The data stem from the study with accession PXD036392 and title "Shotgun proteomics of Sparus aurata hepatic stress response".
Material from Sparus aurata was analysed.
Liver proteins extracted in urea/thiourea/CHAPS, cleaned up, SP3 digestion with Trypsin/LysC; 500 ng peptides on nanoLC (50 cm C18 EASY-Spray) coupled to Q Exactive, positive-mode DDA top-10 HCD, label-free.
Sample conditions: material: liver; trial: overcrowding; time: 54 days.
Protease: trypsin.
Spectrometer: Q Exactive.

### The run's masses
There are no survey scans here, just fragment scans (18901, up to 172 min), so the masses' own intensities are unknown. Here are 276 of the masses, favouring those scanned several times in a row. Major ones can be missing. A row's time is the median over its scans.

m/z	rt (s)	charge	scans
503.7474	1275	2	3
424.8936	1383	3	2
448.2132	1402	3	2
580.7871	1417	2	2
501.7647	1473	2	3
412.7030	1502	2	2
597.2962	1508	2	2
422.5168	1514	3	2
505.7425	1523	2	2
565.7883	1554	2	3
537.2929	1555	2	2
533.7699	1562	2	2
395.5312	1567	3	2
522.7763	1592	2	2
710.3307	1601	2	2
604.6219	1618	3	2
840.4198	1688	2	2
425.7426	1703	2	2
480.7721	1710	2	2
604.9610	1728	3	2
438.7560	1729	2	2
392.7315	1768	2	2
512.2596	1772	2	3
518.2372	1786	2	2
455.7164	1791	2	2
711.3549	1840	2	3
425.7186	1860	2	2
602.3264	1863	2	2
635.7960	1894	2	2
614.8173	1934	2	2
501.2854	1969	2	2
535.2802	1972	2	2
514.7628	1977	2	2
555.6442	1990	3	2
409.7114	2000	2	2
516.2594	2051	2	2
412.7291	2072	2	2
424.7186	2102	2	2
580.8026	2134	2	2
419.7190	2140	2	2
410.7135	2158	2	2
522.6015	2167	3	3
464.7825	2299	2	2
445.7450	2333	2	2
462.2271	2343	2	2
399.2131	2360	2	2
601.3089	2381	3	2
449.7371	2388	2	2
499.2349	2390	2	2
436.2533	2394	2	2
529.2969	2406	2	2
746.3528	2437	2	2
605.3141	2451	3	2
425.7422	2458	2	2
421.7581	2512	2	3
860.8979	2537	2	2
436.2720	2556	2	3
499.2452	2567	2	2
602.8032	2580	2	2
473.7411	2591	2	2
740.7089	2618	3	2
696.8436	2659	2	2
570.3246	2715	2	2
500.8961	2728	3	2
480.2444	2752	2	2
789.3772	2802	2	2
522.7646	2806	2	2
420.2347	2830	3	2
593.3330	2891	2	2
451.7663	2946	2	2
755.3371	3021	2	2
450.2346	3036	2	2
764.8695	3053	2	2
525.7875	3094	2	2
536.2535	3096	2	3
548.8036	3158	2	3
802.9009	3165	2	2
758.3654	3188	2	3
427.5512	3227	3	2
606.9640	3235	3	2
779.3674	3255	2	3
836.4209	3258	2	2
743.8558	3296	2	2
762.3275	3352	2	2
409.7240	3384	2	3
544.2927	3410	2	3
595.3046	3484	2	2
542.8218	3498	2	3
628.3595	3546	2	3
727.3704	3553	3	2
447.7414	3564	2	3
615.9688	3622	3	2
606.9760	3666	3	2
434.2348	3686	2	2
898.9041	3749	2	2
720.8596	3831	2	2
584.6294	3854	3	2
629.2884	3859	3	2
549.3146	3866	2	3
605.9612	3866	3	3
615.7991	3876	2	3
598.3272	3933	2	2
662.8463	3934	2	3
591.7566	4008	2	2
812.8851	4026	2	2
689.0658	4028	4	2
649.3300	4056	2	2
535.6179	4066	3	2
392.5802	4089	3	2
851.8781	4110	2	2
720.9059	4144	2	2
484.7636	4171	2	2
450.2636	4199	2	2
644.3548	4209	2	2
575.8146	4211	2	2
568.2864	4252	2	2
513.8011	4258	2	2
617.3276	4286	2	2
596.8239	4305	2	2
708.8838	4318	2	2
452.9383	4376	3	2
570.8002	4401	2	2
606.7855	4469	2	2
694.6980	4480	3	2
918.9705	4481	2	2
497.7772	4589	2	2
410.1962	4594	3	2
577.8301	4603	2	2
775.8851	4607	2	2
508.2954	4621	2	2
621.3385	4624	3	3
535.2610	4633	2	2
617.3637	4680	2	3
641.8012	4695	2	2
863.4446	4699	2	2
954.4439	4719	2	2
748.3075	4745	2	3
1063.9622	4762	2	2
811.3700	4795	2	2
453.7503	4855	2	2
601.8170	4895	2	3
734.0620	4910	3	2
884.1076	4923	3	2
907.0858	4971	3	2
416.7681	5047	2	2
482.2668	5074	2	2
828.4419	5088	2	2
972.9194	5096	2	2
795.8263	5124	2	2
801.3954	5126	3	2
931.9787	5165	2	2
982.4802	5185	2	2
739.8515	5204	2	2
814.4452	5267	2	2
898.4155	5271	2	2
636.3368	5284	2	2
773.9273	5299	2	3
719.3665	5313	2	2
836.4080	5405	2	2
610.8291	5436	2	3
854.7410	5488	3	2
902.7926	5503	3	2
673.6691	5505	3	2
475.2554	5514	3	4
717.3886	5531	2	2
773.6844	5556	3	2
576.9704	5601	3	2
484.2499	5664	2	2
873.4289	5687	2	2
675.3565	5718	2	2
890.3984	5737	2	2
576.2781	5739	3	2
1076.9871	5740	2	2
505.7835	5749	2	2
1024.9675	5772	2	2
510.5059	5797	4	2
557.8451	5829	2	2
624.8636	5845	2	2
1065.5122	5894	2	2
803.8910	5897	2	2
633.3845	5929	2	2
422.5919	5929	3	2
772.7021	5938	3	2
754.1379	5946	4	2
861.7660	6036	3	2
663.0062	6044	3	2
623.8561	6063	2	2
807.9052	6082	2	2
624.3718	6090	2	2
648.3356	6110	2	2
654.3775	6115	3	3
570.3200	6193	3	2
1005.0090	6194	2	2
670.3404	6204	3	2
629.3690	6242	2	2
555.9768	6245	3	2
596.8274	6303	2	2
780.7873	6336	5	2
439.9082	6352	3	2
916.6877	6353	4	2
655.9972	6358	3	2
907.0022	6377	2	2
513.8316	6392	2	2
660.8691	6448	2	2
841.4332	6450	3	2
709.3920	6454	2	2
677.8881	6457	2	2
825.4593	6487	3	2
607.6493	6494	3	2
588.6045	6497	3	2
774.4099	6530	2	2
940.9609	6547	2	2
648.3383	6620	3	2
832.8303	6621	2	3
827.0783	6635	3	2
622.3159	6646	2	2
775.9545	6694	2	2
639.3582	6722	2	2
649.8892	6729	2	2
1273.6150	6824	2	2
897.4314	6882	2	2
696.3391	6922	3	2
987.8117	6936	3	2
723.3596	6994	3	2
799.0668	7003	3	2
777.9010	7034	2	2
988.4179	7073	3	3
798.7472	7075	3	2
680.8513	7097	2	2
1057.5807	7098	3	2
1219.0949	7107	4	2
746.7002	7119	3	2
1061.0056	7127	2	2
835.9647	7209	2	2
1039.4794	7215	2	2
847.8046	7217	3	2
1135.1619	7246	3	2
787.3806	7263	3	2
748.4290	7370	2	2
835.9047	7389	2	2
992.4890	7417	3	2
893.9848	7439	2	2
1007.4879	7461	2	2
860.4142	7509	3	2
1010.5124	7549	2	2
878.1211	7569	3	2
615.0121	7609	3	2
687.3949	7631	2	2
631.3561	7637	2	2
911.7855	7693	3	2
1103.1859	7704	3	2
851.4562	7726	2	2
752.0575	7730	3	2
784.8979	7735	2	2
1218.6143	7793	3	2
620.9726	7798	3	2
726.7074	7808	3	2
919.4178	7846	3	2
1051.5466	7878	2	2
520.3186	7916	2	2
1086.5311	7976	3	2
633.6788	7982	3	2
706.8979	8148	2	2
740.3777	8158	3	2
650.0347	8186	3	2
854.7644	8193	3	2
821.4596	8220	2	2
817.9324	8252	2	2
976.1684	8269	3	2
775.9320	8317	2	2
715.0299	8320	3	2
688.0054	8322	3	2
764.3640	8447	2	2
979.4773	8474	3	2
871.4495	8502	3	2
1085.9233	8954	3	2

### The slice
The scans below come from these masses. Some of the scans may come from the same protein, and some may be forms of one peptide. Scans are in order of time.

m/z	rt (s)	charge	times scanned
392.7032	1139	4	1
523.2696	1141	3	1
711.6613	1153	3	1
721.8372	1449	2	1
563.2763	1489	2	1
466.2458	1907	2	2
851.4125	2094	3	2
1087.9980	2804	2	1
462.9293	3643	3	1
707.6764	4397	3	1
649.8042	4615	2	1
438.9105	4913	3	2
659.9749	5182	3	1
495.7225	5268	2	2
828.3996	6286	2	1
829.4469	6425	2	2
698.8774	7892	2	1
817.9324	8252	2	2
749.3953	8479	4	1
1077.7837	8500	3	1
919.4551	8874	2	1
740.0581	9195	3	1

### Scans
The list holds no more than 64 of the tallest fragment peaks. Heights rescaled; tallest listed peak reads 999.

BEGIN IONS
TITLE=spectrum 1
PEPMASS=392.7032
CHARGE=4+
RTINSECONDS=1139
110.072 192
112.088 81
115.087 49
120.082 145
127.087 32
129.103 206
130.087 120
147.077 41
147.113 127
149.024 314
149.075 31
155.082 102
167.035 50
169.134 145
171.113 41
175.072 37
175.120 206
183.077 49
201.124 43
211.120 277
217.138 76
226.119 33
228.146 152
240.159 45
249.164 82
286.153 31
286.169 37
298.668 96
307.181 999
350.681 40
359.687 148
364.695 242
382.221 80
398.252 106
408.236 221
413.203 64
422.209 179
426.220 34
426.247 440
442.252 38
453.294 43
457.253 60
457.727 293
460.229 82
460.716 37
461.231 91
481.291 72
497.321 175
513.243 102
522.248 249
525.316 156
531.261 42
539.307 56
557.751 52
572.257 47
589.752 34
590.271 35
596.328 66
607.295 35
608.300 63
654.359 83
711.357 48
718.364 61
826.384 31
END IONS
Top hit: ARPTVEADDGPQRR [99%]
Peak labels: 112.088 imm R-NH3, 127.087 internal GP-CO, 155.082 internal GP, 175.120 y1, 201.124 internal TV, 211.120 b2-NH3, 226.119 internal PQ, 228.146 b2, 298.668 y5-NH3^2, 307.181 y5^2, 364.695 y6^2, 382.221 internal PQR, 398.252 a4, 408.236 b4-H2O, 413.203 y7-H2O^2, 422.209 y7^2, 426.247 b4, 442.252 y3-NH3, 457.727 y8^2, 497.321 a5, 513.243 y9-H2O^2, 522.248 y9^2, 525.316 b5, 539.307 y4-NH3, 596.328 y5-NH3, 654.359 b6, 711.357 y6-NH3, 826.384 y7-NH3

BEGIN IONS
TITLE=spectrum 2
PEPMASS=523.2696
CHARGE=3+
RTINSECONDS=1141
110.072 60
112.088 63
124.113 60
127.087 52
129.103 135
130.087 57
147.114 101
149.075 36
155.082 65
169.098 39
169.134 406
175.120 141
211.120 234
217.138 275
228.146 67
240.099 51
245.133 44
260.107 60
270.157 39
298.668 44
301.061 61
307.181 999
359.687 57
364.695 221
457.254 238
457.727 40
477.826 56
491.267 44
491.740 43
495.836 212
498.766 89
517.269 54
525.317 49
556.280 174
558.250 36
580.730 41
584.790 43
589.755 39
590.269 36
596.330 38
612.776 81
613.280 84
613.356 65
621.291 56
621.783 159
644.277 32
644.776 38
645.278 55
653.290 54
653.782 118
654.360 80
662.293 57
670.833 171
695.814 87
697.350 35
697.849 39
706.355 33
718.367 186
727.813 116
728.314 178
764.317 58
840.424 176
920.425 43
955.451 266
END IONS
Same neutral mass as scan 1, at another charge and at about the same time. Shared peaks include scan 1's b2, b5, b6, y1, y5^2, y6^2 and y8^2.
Top hit: ARPTVEADDGPQRR [90%]
Peak labels: 112.088 imm R-NH3, 175.120 y1, 211.120 b2-NH3, 228.146 b2, 270.157 y4-NH3^2, 298.668 y5-NH3^2, 307.181 y5^2, 364.695 y6^2, 457.727 y8^2, 517.269 p-H2O^3, 525.317 b5, 596.330 y5-NH3, 613.356 y5, 654.360 b6, 670.833 y12^2, 697.350 b13^2, 697.849 b13^2+i, 840.424 b8, 955.451 b9

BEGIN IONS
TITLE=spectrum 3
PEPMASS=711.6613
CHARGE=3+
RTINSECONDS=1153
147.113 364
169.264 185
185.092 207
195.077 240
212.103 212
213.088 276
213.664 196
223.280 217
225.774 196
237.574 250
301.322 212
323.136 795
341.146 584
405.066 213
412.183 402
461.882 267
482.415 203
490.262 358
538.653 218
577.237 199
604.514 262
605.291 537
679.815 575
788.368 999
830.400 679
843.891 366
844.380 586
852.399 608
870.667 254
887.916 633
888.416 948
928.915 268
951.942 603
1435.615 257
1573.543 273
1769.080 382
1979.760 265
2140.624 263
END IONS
Top hit: ETQAQTETREEPQDQSGAK [90%]
Peak labels: 147.113 y1, 213.088 b2-H2O, 341.146 b3-H2O, 412.183 b4-H2O, 490.262 y5, 605.291 y6, 788.368 y14^2, 830.400 y8, 843.891 y15-NH3^2, 852.399 y15^2, 887.916 y16^2, 888.416 y16^2+i, 951.942 y17^2

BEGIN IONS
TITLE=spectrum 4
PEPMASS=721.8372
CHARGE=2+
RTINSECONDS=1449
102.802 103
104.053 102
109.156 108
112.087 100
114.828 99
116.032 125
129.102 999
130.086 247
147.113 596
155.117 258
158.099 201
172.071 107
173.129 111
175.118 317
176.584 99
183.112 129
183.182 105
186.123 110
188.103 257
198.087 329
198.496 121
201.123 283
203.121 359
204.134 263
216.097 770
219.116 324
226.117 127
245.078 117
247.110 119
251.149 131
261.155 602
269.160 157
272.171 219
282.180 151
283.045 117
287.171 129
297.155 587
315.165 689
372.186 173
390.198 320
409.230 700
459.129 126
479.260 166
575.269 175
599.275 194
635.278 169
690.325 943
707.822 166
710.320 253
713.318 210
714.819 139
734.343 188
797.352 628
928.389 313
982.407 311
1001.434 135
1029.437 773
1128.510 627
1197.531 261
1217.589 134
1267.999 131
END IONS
Top hit: NTVVTMSGEDHPR [99%]
Peak labels: 104.053 imm M, 112.087 imm R-NH3, 173.129 internal TV-CO, 175.118 y1, 183.112 internal TV-H2O, 188.103 a2, 198.087 b2-H2O, 201.123 internal TV, 216.097 b2, 245.078 internal ED, 272.171 y2, 287.171 a3, 297.155 b3-H2O, 315.165 b3, 409.230 y3, 710.320 y6, 713.318 p-NH3^2, 797.352 y7, 928.389 y8, 1029.437 y9, 1128.510 y10

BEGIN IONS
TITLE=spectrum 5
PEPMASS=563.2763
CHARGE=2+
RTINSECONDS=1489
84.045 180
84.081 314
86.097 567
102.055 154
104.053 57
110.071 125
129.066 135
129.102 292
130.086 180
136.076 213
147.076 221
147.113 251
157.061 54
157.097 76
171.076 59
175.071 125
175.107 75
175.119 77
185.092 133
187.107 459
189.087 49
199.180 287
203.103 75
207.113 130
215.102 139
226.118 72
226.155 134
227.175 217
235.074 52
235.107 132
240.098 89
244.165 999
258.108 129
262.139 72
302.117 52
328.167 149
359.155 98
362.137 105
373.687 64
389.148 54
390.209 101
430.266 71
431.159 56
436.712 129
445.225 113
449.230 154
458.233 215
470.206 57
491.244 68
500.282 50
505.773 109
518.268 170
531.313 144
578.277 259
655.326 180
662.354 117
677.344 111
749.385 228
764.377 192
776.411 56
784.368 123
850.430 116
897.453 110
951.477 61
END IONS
Top hit: SSTTSMTSVPK [99%]
Peak labels: 84.081 imm K-NH3, 104.053 imm M, 129.102 y1-H2O, 130.086 y1-NH3, 147.076 a2, 147.113 y1, 157.061 b2-H2O, 175.071 b2, 226.155 y2-H2O, 244.165 y2, 258.108 b3-H2O, 359.155 b4-H2O, 430.266 y4, 531.313 y5, 662.354 y6, 749.385 y7, 850.430 y8, 951.477 y9

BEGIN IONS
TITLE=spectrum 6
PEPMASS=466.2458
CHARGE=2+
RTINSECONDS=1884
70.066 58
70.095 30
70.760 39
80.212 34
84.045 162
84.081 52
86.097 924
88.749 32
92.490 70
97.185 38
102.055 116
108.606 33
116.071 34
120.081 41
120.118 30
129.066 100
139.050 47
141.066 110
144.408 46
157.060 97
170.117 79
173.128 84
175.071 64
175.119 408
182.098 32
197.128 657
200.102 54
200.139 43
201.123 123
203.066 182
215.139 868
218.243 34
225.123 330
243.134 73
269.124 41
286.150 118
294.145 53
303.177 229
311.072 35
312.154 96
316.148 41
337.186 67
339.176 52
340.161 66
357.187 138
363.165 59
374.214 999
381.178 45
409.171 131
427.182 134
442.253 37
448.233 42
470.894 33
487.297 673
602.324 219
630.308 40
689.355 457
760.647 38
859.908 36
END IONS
Top hit: ELSDIAQR [99%]
Peak labels: 84.045 imm E-H2O, 86.097 imm L/I, 102.055 a1, 173.128 internal LS-CO, 175.071 internal SD-CO, 175.119 y1, 200.102 internal AQ, 201.123 internal LS, 203.066 internal SD, 215.139 a2, 225.123 b2-H2O, 243.134 b2, 286.150 y2-NH3, 303.177 y2, 312.154 b3-H2O, 316.148 internal LSD, 357.187 y3-NH3, 374.214 y3, 427.182 b4-H2O, 487.297 y4, 602.324 y5, 689.355 y6

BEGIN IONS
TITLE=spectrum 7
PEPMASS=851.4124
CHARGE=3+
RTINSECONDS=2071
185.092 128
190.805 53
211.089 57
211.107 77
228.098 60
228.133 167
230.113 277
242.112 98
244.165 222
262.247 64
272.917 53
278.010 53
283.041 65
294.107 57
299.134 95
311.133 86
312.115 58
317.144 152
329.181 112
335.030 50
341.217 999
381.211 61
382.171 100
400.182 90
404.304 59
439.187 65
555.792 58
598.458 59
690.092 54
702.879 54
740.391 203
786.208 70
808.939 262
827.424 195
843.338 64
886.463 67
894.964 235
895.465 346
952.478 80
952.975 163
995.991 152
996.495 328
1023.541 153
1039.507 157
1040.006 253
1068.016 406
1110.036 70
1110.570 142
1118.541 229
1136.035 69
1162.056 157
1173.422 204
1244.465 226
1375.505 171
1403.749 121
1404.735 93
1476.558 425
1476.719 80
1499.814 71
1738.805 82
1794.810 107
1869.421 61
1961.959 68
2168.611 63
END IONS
Top hit: SAASTGSSDGDGRPPVSPVSPSGSAPPK [99%]
Peak labels: 185.092 internal SP, 230.113 b3, 242.112 internal PSG, 244.165 y2, 299.134 b4-H2O, 317.144 b4, 341.217 y3, 381.211 internal PPVS, 400.182 b5-H2O, 555.792 y12^2, 740.391 y8, 808.939 y17^2, 827.424 y9, 894.964 y19^2, 895.465 y19^2+i, 952.478 y20^2, 952.975 y20^2+i, 995.991 y21^2, 996.495 y21^2+i, 1023.541 y11, 1039.507 y22^2, 1040.006 y22^2+i, 1068.016 y23^2, 1110.036 y24-NH3^2, 1110.570 y12, 1118.541 y24^2, 1162.056 y25^2, 1403.749 y15, 1794.810 b20-H2O

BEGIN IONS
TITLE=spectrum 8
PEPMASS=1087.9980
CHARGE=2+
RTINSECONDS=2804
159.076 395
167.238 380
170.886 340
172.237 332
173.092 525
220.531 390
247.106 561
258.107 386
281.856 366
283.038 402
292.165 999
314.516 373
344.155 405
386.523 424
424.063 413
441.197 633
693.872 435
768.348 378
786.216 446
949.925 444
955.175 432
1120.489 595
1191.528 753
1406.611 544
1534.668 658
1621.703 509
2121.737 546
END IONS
Top hit: GEYKPSGSADQASQQSLYTAS [90%]
Peak labels: 159.076 a2, 344.155 internal SQQ, 441.197 y4, 1120.489 b11, 1191.528 b12, 1406.611 b14, 1534.668 b15, 1621.703 b16

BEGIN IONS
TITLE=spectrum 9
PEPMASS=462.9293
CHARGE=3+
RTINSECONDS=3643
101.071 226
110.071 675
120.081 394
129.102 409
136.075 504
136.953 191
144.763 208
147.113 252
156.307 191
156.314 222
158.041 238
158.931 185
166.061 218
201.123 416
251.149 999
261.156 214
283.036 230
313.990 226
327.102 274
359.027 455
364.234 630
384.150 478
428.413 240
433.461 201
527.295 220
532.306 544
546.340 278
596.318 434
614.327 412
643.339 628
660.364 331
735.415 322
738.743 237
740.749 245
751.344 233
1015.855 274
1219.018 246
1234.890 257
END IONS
Top hit: IHLYSIQGNTLK [99%]
Peak labels: 101.071 imm Q, 110.071 imm H, 129.102 y1-H2O, 136.075 imm Y, 147.113 y1, 201.123 internal SI, 251.149 b2, 364.234 b3, 527.295 b4, 532.306 y5, 596.318 b5-H2O, 614.327 b5, 643.339 y6-NH3, 660.364 y6

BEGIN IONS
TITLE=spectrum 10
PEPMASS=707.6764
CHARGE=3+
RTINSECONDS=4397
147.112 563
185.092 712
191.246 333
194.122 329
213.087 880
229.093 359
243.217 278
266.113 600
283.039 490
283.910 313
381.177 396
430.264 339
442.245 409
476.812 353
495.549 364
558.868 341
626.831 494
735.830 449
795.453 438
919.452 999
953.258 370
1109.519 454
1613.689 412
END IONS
Top hit: DPAPTSWDWRDHGAVSPVK [90%]
Peak labels: 147.112 y1, 185.092 a2, 213.087 b2, 266.113 b3-H2O, 381.177 b4, 430.264 y4, 919.452 y16^2

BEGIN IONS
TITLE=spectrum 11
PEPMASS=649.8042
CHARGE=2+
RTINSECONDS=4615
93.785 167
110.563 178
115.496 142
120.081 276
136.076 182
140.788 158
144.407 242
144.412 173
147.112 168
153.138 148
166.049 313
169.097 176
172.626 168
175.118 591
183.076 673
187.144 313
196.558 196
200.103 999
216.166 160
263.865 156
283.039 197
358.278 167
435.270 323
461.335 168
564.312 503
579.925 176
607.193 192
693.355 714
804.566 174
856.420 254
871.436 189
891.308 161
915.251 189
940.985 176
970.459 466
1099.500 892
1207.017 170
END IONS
Top hit: AQENYEEFLR [99%]
Peak labels: 120.081 imm F, 136.076 imm Y, 175.118 y1, 183.076 b2-NH3, 200.103 b2, 435.270 y3, 564.312 y4, 693.355 y5, 856.420 y6, 970.459 y7, 1099.500 y8

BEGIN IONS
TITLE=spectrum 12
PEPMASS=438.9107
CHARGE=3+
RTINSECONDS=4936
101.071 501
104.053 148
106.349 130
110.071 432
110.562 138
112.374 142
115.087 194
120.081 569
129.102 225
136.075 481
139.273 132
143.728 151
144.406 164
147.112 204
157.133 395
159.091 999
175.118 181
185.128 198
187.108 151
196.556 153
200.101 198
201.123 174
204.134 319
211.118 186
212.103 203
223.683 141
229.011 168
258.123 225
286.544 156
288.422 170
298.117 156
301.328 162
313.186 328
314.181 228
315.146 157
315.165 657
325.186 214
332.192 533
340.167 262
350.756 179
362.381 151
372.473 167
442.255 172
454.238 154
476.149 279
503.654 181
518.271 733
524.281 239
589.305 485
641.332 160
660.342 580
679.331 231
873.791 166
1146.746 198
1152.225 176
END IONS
Top hit: ALQASALAAWQGK [99%]
Peak labels: 101.071 imm Q, 129.102 y1-H2O, 147.112 y1, 157.133 a2, 159.091 imm W, 185.128 b2, 187.108 y2-NH3, 200.101 internal QA, 204.134 y2, 258.123 internal AW, 313.186 b3, 314.181 y3-H2O, 315.146 internal WQ, 315.165 y3-NH3, 332.192 y3, 518.271 y4, 524.281 b6-H2O, 589.305 y5, 660.342 y6

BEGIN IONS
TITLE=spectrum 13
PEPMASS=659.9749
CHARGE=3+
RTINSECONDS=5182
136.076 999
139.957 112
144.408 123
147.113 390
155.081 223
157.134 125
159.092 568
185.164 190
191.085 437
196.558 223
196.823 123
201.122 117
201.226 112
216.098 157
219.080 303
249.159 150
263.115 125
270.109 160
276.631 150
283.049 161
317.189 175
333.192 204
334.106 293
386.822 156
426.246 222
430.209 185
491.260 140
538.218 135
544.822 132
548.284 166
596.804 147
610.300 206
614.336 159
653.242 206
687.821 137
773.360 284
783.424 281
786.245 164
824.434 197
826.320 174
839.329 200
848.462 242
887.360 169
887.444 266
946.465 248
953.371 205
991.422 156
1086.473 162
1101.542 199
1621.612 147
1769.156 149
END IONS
Top hit: unknown

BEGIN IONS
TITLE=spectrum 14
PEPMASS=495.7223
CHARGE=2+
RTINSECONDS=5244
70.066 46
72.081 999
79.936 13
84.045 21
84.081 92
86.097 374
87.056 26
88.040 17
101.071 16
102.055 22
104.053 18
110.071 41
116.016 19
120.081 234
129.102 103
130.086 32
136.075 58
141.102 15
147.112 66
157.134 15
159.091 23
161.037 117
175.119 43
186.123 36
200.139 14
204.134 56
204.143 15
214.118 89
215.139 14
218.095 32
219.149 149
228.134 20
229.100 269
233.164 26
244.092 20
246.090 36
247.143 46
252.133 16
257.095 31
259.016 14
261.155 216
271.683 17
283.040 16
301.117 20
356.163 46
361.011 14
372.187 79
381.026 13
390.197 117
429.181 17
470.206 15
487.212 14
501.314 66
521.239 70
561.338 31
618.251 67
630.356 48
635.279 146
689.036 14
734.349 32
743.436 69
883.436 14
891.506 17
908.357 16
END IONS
Top hit: C(pyrocam)IVNMEGGK [75%]
Peak labels: 72.081 imm V, 84.045 imm E-H2O, 84.081 imm K-NH3, 86.097 imm L/I, 87.056 imm N, 102.055 imm E, 104.053 imm M, 116.016 a1, 129.102 y1-H2O, 130.086 y1-NH3, 147.112 y1, 186.123 y2-H2O, 204.134 y2, 214.118 internal VN, 218.095 internal NM-CO, 229.100 a2, 244.092 internal EGG, 246.090 internal NM, 257.095 b2, 261.155 y3, 356.163 b3, 372.187 y4-H2O, 390.197 y4, 470.206 b4, 487.212 p-NH3^2, 521.239 y5, 618.251 y6-NH3, 635.279 y6, 734.349 y7

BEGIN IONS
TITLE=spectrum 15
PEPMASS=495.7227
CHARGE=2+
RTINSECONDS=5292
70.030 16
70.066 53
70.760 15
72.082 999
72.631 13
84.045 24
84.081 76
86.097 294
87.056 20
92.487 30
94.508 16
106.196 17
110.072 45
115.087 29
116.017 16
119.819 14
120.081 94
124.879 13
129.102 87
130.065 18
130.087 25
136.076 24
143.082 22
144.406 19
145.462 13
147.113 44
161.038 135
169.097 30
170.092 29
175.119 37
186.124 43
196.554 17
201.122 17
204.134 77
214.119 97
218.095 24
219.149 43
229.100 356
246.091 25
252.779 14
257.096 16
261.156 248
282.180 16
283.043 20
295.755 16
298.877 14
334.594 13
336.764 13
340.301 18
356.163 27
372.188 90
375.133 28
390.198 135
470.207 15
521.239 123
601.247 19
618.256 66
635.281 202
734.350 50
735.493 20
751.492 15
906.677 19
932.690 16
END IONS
Top hit: C(pyrocam)IVNMEGGK [75%]
Peak labels: 72.082 imm V, 84.045 imm E-H2O, 84.081 imm K-NH3, 86.097 imm L/I, 87.056 imm N, 116.017 a1, 129.102 y1-H2O, 130.087 y1-NH3, 147.113 y1, 186.124 y2-H2O, 204.134 y2, 214.119 internal VN, 218.095 internal NM-CO, 229.100 a2, 246.091 internal NM, 257.096 b2, 261.156 y3, 356.163 b3, 372.188 y4-H2O, 375.133 internal NME, 390.198 y4, 470.207 b4, 521.239 y5, 601.247 b5, 618.256 y6-NH3, 635.281 y6, 734.350 y7

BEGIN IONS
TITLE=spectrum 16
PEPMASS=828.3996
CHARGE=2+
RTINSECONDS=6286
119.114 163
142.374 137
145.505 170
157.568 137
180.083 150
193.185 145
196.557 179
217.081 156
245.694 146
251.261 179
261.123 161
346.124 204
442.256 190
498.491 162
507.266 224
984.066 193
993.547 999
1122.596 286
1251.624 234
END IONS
Top hit: STSEEEPYLIFANR [90%]
Peak labels: 217.081 internal SE, 261.123 internal PY, 346.124 internal SEE, 507.266 y4, 993.547 y8, 1122.596 y9, 1251.624 y10

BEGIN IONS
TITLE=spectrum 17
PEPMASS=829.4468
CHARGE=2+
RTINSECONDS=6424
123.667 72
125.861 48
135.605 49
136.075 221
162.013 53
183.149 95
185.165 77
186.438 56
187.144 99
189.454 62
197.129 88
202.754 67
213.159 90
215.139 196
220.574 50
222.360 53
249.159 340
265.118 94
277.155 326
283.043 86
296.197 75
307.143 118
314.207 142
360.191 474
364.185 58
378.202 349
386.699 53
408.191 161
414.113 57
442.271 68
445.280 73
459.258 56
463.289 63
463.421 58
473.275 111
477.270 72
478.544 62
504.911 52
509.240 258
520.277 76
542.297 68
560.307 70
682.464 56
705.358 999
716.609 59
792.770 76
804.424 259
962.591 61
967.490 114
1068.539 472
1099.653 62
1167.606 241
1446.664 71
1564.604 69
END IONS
Top hit: LYTLVTYVPVTTC(cam)K [99%]
Peak labels: 136.075 imm Y, 185.165 internal LV-CO, 187.144 internal TL-CO, 197.129 internal VP, 213.159 internal LV, 215.139 internal TL, 249.159 a2, 265.118 internal YT, 277.155 b2, 296.197 internal VPV, 307.143 y2, 314.207 internal TLV, 360.191 b3-H2O, 364.185 internal VTY, 378.202 b3, 408.191 y3, 459.258 internal YVPV, 473.275 b4-H2O, 477.270 internal YTLV, 509.240 y4, 705.358 y6, 804.424 y7, 967.490 y8, 1068.539 y9, 1167.606 y10

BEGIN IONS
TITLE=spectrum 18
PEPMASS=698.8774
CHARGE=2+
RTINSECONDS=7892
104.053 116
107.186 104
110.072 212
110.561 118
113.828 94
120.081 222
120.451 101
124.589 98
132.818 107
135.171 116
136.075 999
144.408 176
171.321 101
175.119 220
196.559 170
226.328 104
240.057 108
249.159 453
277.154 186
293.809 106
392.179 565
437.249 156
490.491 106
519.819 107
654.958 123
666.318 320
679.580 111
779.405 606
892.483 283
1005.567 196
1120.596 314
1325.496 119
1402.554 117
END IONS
Top hit: YLDLILNDYVR [99%]
Peak labels: 136.075 imm Y, 175.119 y1, 249.159 a2, 277.154 b2, 392.179 b3, 437.249 y3, 666.318 y5, 779.405 y6, 892.483 y7, 1005.567 y8, 1120.596 y9

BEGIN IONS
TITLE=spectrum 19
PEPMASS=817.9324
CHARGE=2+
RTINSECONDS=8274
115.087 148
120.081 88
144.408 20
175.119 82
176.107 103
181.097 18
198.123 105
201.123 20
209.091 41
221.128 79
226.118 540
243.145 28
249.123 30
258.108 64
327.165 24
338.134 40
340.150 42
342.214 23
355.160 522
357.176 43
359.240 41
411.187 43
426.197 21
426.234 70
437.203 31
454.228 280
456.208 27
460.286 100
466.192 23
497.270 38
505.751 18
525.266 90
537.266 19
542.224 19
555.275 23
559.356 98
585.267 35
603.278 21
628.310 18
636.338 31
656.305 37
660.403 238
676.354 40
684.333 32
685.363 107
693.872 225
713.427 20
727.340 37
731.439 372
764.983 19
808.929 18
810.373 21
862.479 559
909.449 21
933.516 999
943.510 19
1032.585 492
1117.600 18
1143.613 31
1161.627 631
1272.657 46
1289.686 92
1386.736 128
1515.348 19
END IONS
Top hit: FTPQEVAMATVTALR [99%]
Peak labels: 120.081 imm F, 175.119 y1, 198.123 internal PQ-CO, 201.123 internal TV, 221.128 a2, 226.118 internal PQ, 249.123 b2, 258.108 internal QE, 327.165 internal TPQ, 342.214 y3-NH3, 355.160 internal PQE, 357.176 internal QEV, 359.240 y3, 454.228 internal PQEV, 456.208 internal TPQE, 460.286 y4, 525.266 internal PQEVA, 559.356 y5, 585.267 b5-H2O, 603.278 b5, 636.338 y12-H2O^2, 656.305 internal PQEVAM, 660.403 y6, 684.333 b6-H2O, 685.363 y13-NH3^2, 693.872 y13^2, 713.427 y7-H2O, 731.439 y7, 808.929 p-H2O^2, 862.479 y8, 933.516 y9, 1032.585 y10, 1143.613 y11-H2O, 1161.627 y11, 1272.657 y12-NH3, 1289.686 y12, 1386.736 y13

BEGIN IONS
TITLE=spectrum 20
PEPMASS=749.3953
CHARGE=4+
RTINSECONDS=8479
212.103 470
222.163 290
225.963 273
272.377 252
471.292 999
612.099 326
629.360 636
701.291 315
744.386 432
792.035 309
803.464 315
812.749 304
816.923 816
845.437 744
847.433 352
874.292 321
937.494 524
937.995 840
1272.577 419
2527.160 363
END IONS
Top hit: ILETDHFALVVHEQIQYLTDGTPNLK [60%]
Peak labels: 212.103 internal PN, 471.292 y4, 629.360 y6, 744.386 y7, 816.923 b14^2, 845.437 y8, 937.494 b16^2, 937.995 b16^2+i

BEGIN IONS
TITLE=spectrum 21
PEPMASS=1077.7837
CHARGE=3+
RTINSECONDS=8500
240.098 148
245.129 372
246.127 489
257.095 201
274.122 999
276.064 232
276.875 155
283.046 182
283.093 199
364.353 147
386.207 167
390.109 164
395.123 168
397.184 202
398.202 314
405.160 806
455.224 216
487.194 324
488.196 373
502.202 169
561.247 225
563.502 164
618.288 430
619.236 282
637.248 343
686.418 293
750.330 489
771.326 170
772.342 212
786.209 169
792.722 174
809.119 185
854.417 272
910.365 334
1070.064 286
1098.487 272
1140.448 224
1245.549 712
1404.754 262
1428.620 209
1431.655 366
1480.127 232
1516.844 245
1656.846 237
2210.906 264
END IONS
Top hit: IC(cam)PFC(cam)TMIC(cam)DNMEQSVFEDHVYGHEL [90%]
Peak labels: 246.127 a2, 274.122 b2, 390.109 internal C(cam)DN, 398.202 y3, 405.160 internal C(cam)PF, 455.224 y4, 487.194 internal YGHE, 618.288 y5, 637.248 internal PFC(cam)TM, 750.330 internal PFC(cam)TMI, 854.417 y7, 910.365 b7, 1098.487 y9, 1245.549 y10, 1431.655 y12

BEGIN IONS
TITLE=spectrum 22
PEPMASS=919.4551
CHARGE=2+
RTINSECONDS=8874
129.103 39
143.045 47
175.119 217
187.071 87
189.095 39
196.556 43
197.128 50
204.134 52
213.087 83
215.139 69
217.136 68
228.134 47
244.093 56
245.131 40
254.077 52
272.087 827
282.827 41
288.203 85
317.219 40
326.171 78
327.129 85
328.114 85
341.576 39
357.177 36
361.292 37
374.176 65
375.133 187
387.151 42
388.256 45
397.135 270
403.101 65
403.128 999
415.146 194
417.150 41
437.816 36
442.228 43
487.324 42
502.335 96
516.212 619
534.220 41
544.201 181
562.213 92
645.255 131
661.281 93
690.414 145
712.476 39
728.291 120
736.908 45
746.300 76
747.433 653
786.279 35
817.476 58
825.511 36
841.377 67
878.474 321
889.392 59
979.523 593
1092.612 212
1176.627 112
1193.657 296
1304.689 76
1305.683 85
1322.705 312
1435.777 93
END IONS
Top hit: (fo)-GGEMIETLTMGSTTLIR [90%]
Peak labels: 143.045 b2, 175.119 y1, 187.071 internal GE, 197.128 internal TL-H2O, 215.139 internal TL, 217.136 internal MI-CO, 244.093 a3, 245.131 internal MI, 254.077 b3-H2O, 272.087 b3, 288.203 y2, 374.176 internal EMI, 375.133 a4, 403.128 b4, 502.335 y4, 516.212 b5, 645.255 b6, 690.414 y6, 728.291 b7-H2O, 746.300 b7, 747.433 y7, 841.377 b8-H2O, 878.474 y8, 979.523 y9, 1092.612 y10, 1176.627 y11-NH3, 1193.657 y11, 1304.689 y12-H2O, 1305.683 y12-H2O+i, 1322.705 y12, 1435.777 y13

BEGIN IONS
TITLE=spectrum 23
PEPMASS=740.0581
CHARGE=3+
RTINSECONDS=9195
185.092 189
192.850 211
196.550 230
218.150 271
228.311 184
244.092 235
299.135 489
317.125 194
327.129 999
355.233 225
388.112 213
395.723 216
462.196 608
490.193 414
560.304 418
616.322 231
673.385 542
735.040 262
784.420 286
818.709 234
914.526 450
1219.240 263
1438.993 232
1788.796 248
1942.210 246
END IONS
Top hit: (pyro)-QSGAYLTTTEGVLLQLVQDAK [90%]
Peak labels: 218.150 y2, 244.092 internal QD, 299.135 a4, 327.129 b4, 355.233 internal LLQ, 462.196 a5, 490.193 b5, 560.304 y5, 673.385 y6, 784.420 y7-NH3, 914.526 y8

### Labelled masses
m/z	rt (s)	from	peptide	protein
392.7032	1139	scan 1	ARPTVEADDGPQRR	EIF4B
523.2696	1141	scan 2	ARPTVEADDGPQRR	EIF4B
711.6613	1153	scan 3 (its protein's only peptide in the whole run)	ETQAQTETREEPQDQSGAK	TPR (rests on one peptide)
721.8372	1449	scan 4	NTVVTMSGEDHPR	LRP1
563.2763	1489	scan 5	SSTTSMTSVPK	PSMD2
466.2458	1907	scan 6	ELSDIAQR	aldob
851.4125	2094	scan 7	SAASTGSSDGDGRPPVSPVSPSGSAPPK	EIF4B
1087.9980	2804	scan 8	GEYKPSGSADQASQQSLYTAS	aldob
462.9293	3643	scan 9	IHLYSIQGNTLK	WDR1
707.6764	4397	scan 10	DPAPTSWDWRDHGAVSPVK	ctsf
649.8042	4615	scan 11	AQENYEEFLR	Fatty acid-binding protein, liver-type (Q4QY75)
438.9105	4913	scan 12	ALQASALAAWQGK	aldob
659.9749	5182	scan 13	not assigned	-
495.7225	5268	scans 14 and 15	C(pyrocam)IVNMEGGK (uncertain)	Fatty acid-binding protein, liver-type (Q4QY75), if the peptide is right
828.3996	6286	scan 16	STSEEEPYLIFANR	LRP1
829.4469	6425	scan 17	LYTLVTYVPVTTC(cam)K	RPL31
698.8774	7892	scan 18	YLDLILNDYVR	KARS1
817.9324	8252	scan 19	FTPQEVAMATVTALR	aldob
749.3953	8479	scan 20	ILETDHFALVVHEQIQYLTDGTPNLK (uncertain)	CBS, if the peptide is right
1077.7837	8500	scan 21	IC(cam)PFC(cam)TMIC(cam)DNMEQSVFEDHVYGHEL	calcoco2
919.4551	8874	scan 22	(fo)-GGEMIETLTMGSTTLIR	Fatty acid-binding protein, liver-type (Q4QY75)
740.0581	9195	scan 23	(pyro)-QSGAYLTTTEGVLLQLVQDAK	ISOC2

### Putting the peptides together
- Scans 1, 2 and 7: 2 peptides of Eukaryotic translation initiation factor 4B (EIF4B, A0A671XHA2). These scans cover residues 207-220 and 513-540 of its 647 residues.
- Scans 4 and 16: 2 peptides of LDL receptor related protein 1 (LRP1, A0A671UYE3). These scans cover residues 2350-2362 and 3051-3064 of its 4526 residues.
- Scans 6, 8, 12 and 19: 4 peptides of Fructose-bisphosphate aldolase B (aldob, P53447). These scans cover residues 15-22, 244-258, 305-317 and 341-361 of its 364 residues.
- Scans 11 and 22: 2 peptides of Fatty acid-binding protein, liver-type (Q4QY75). These scans cover residues 11-20 and 105-121 of its 126 residues. Scans 14 and 15 may belong here too.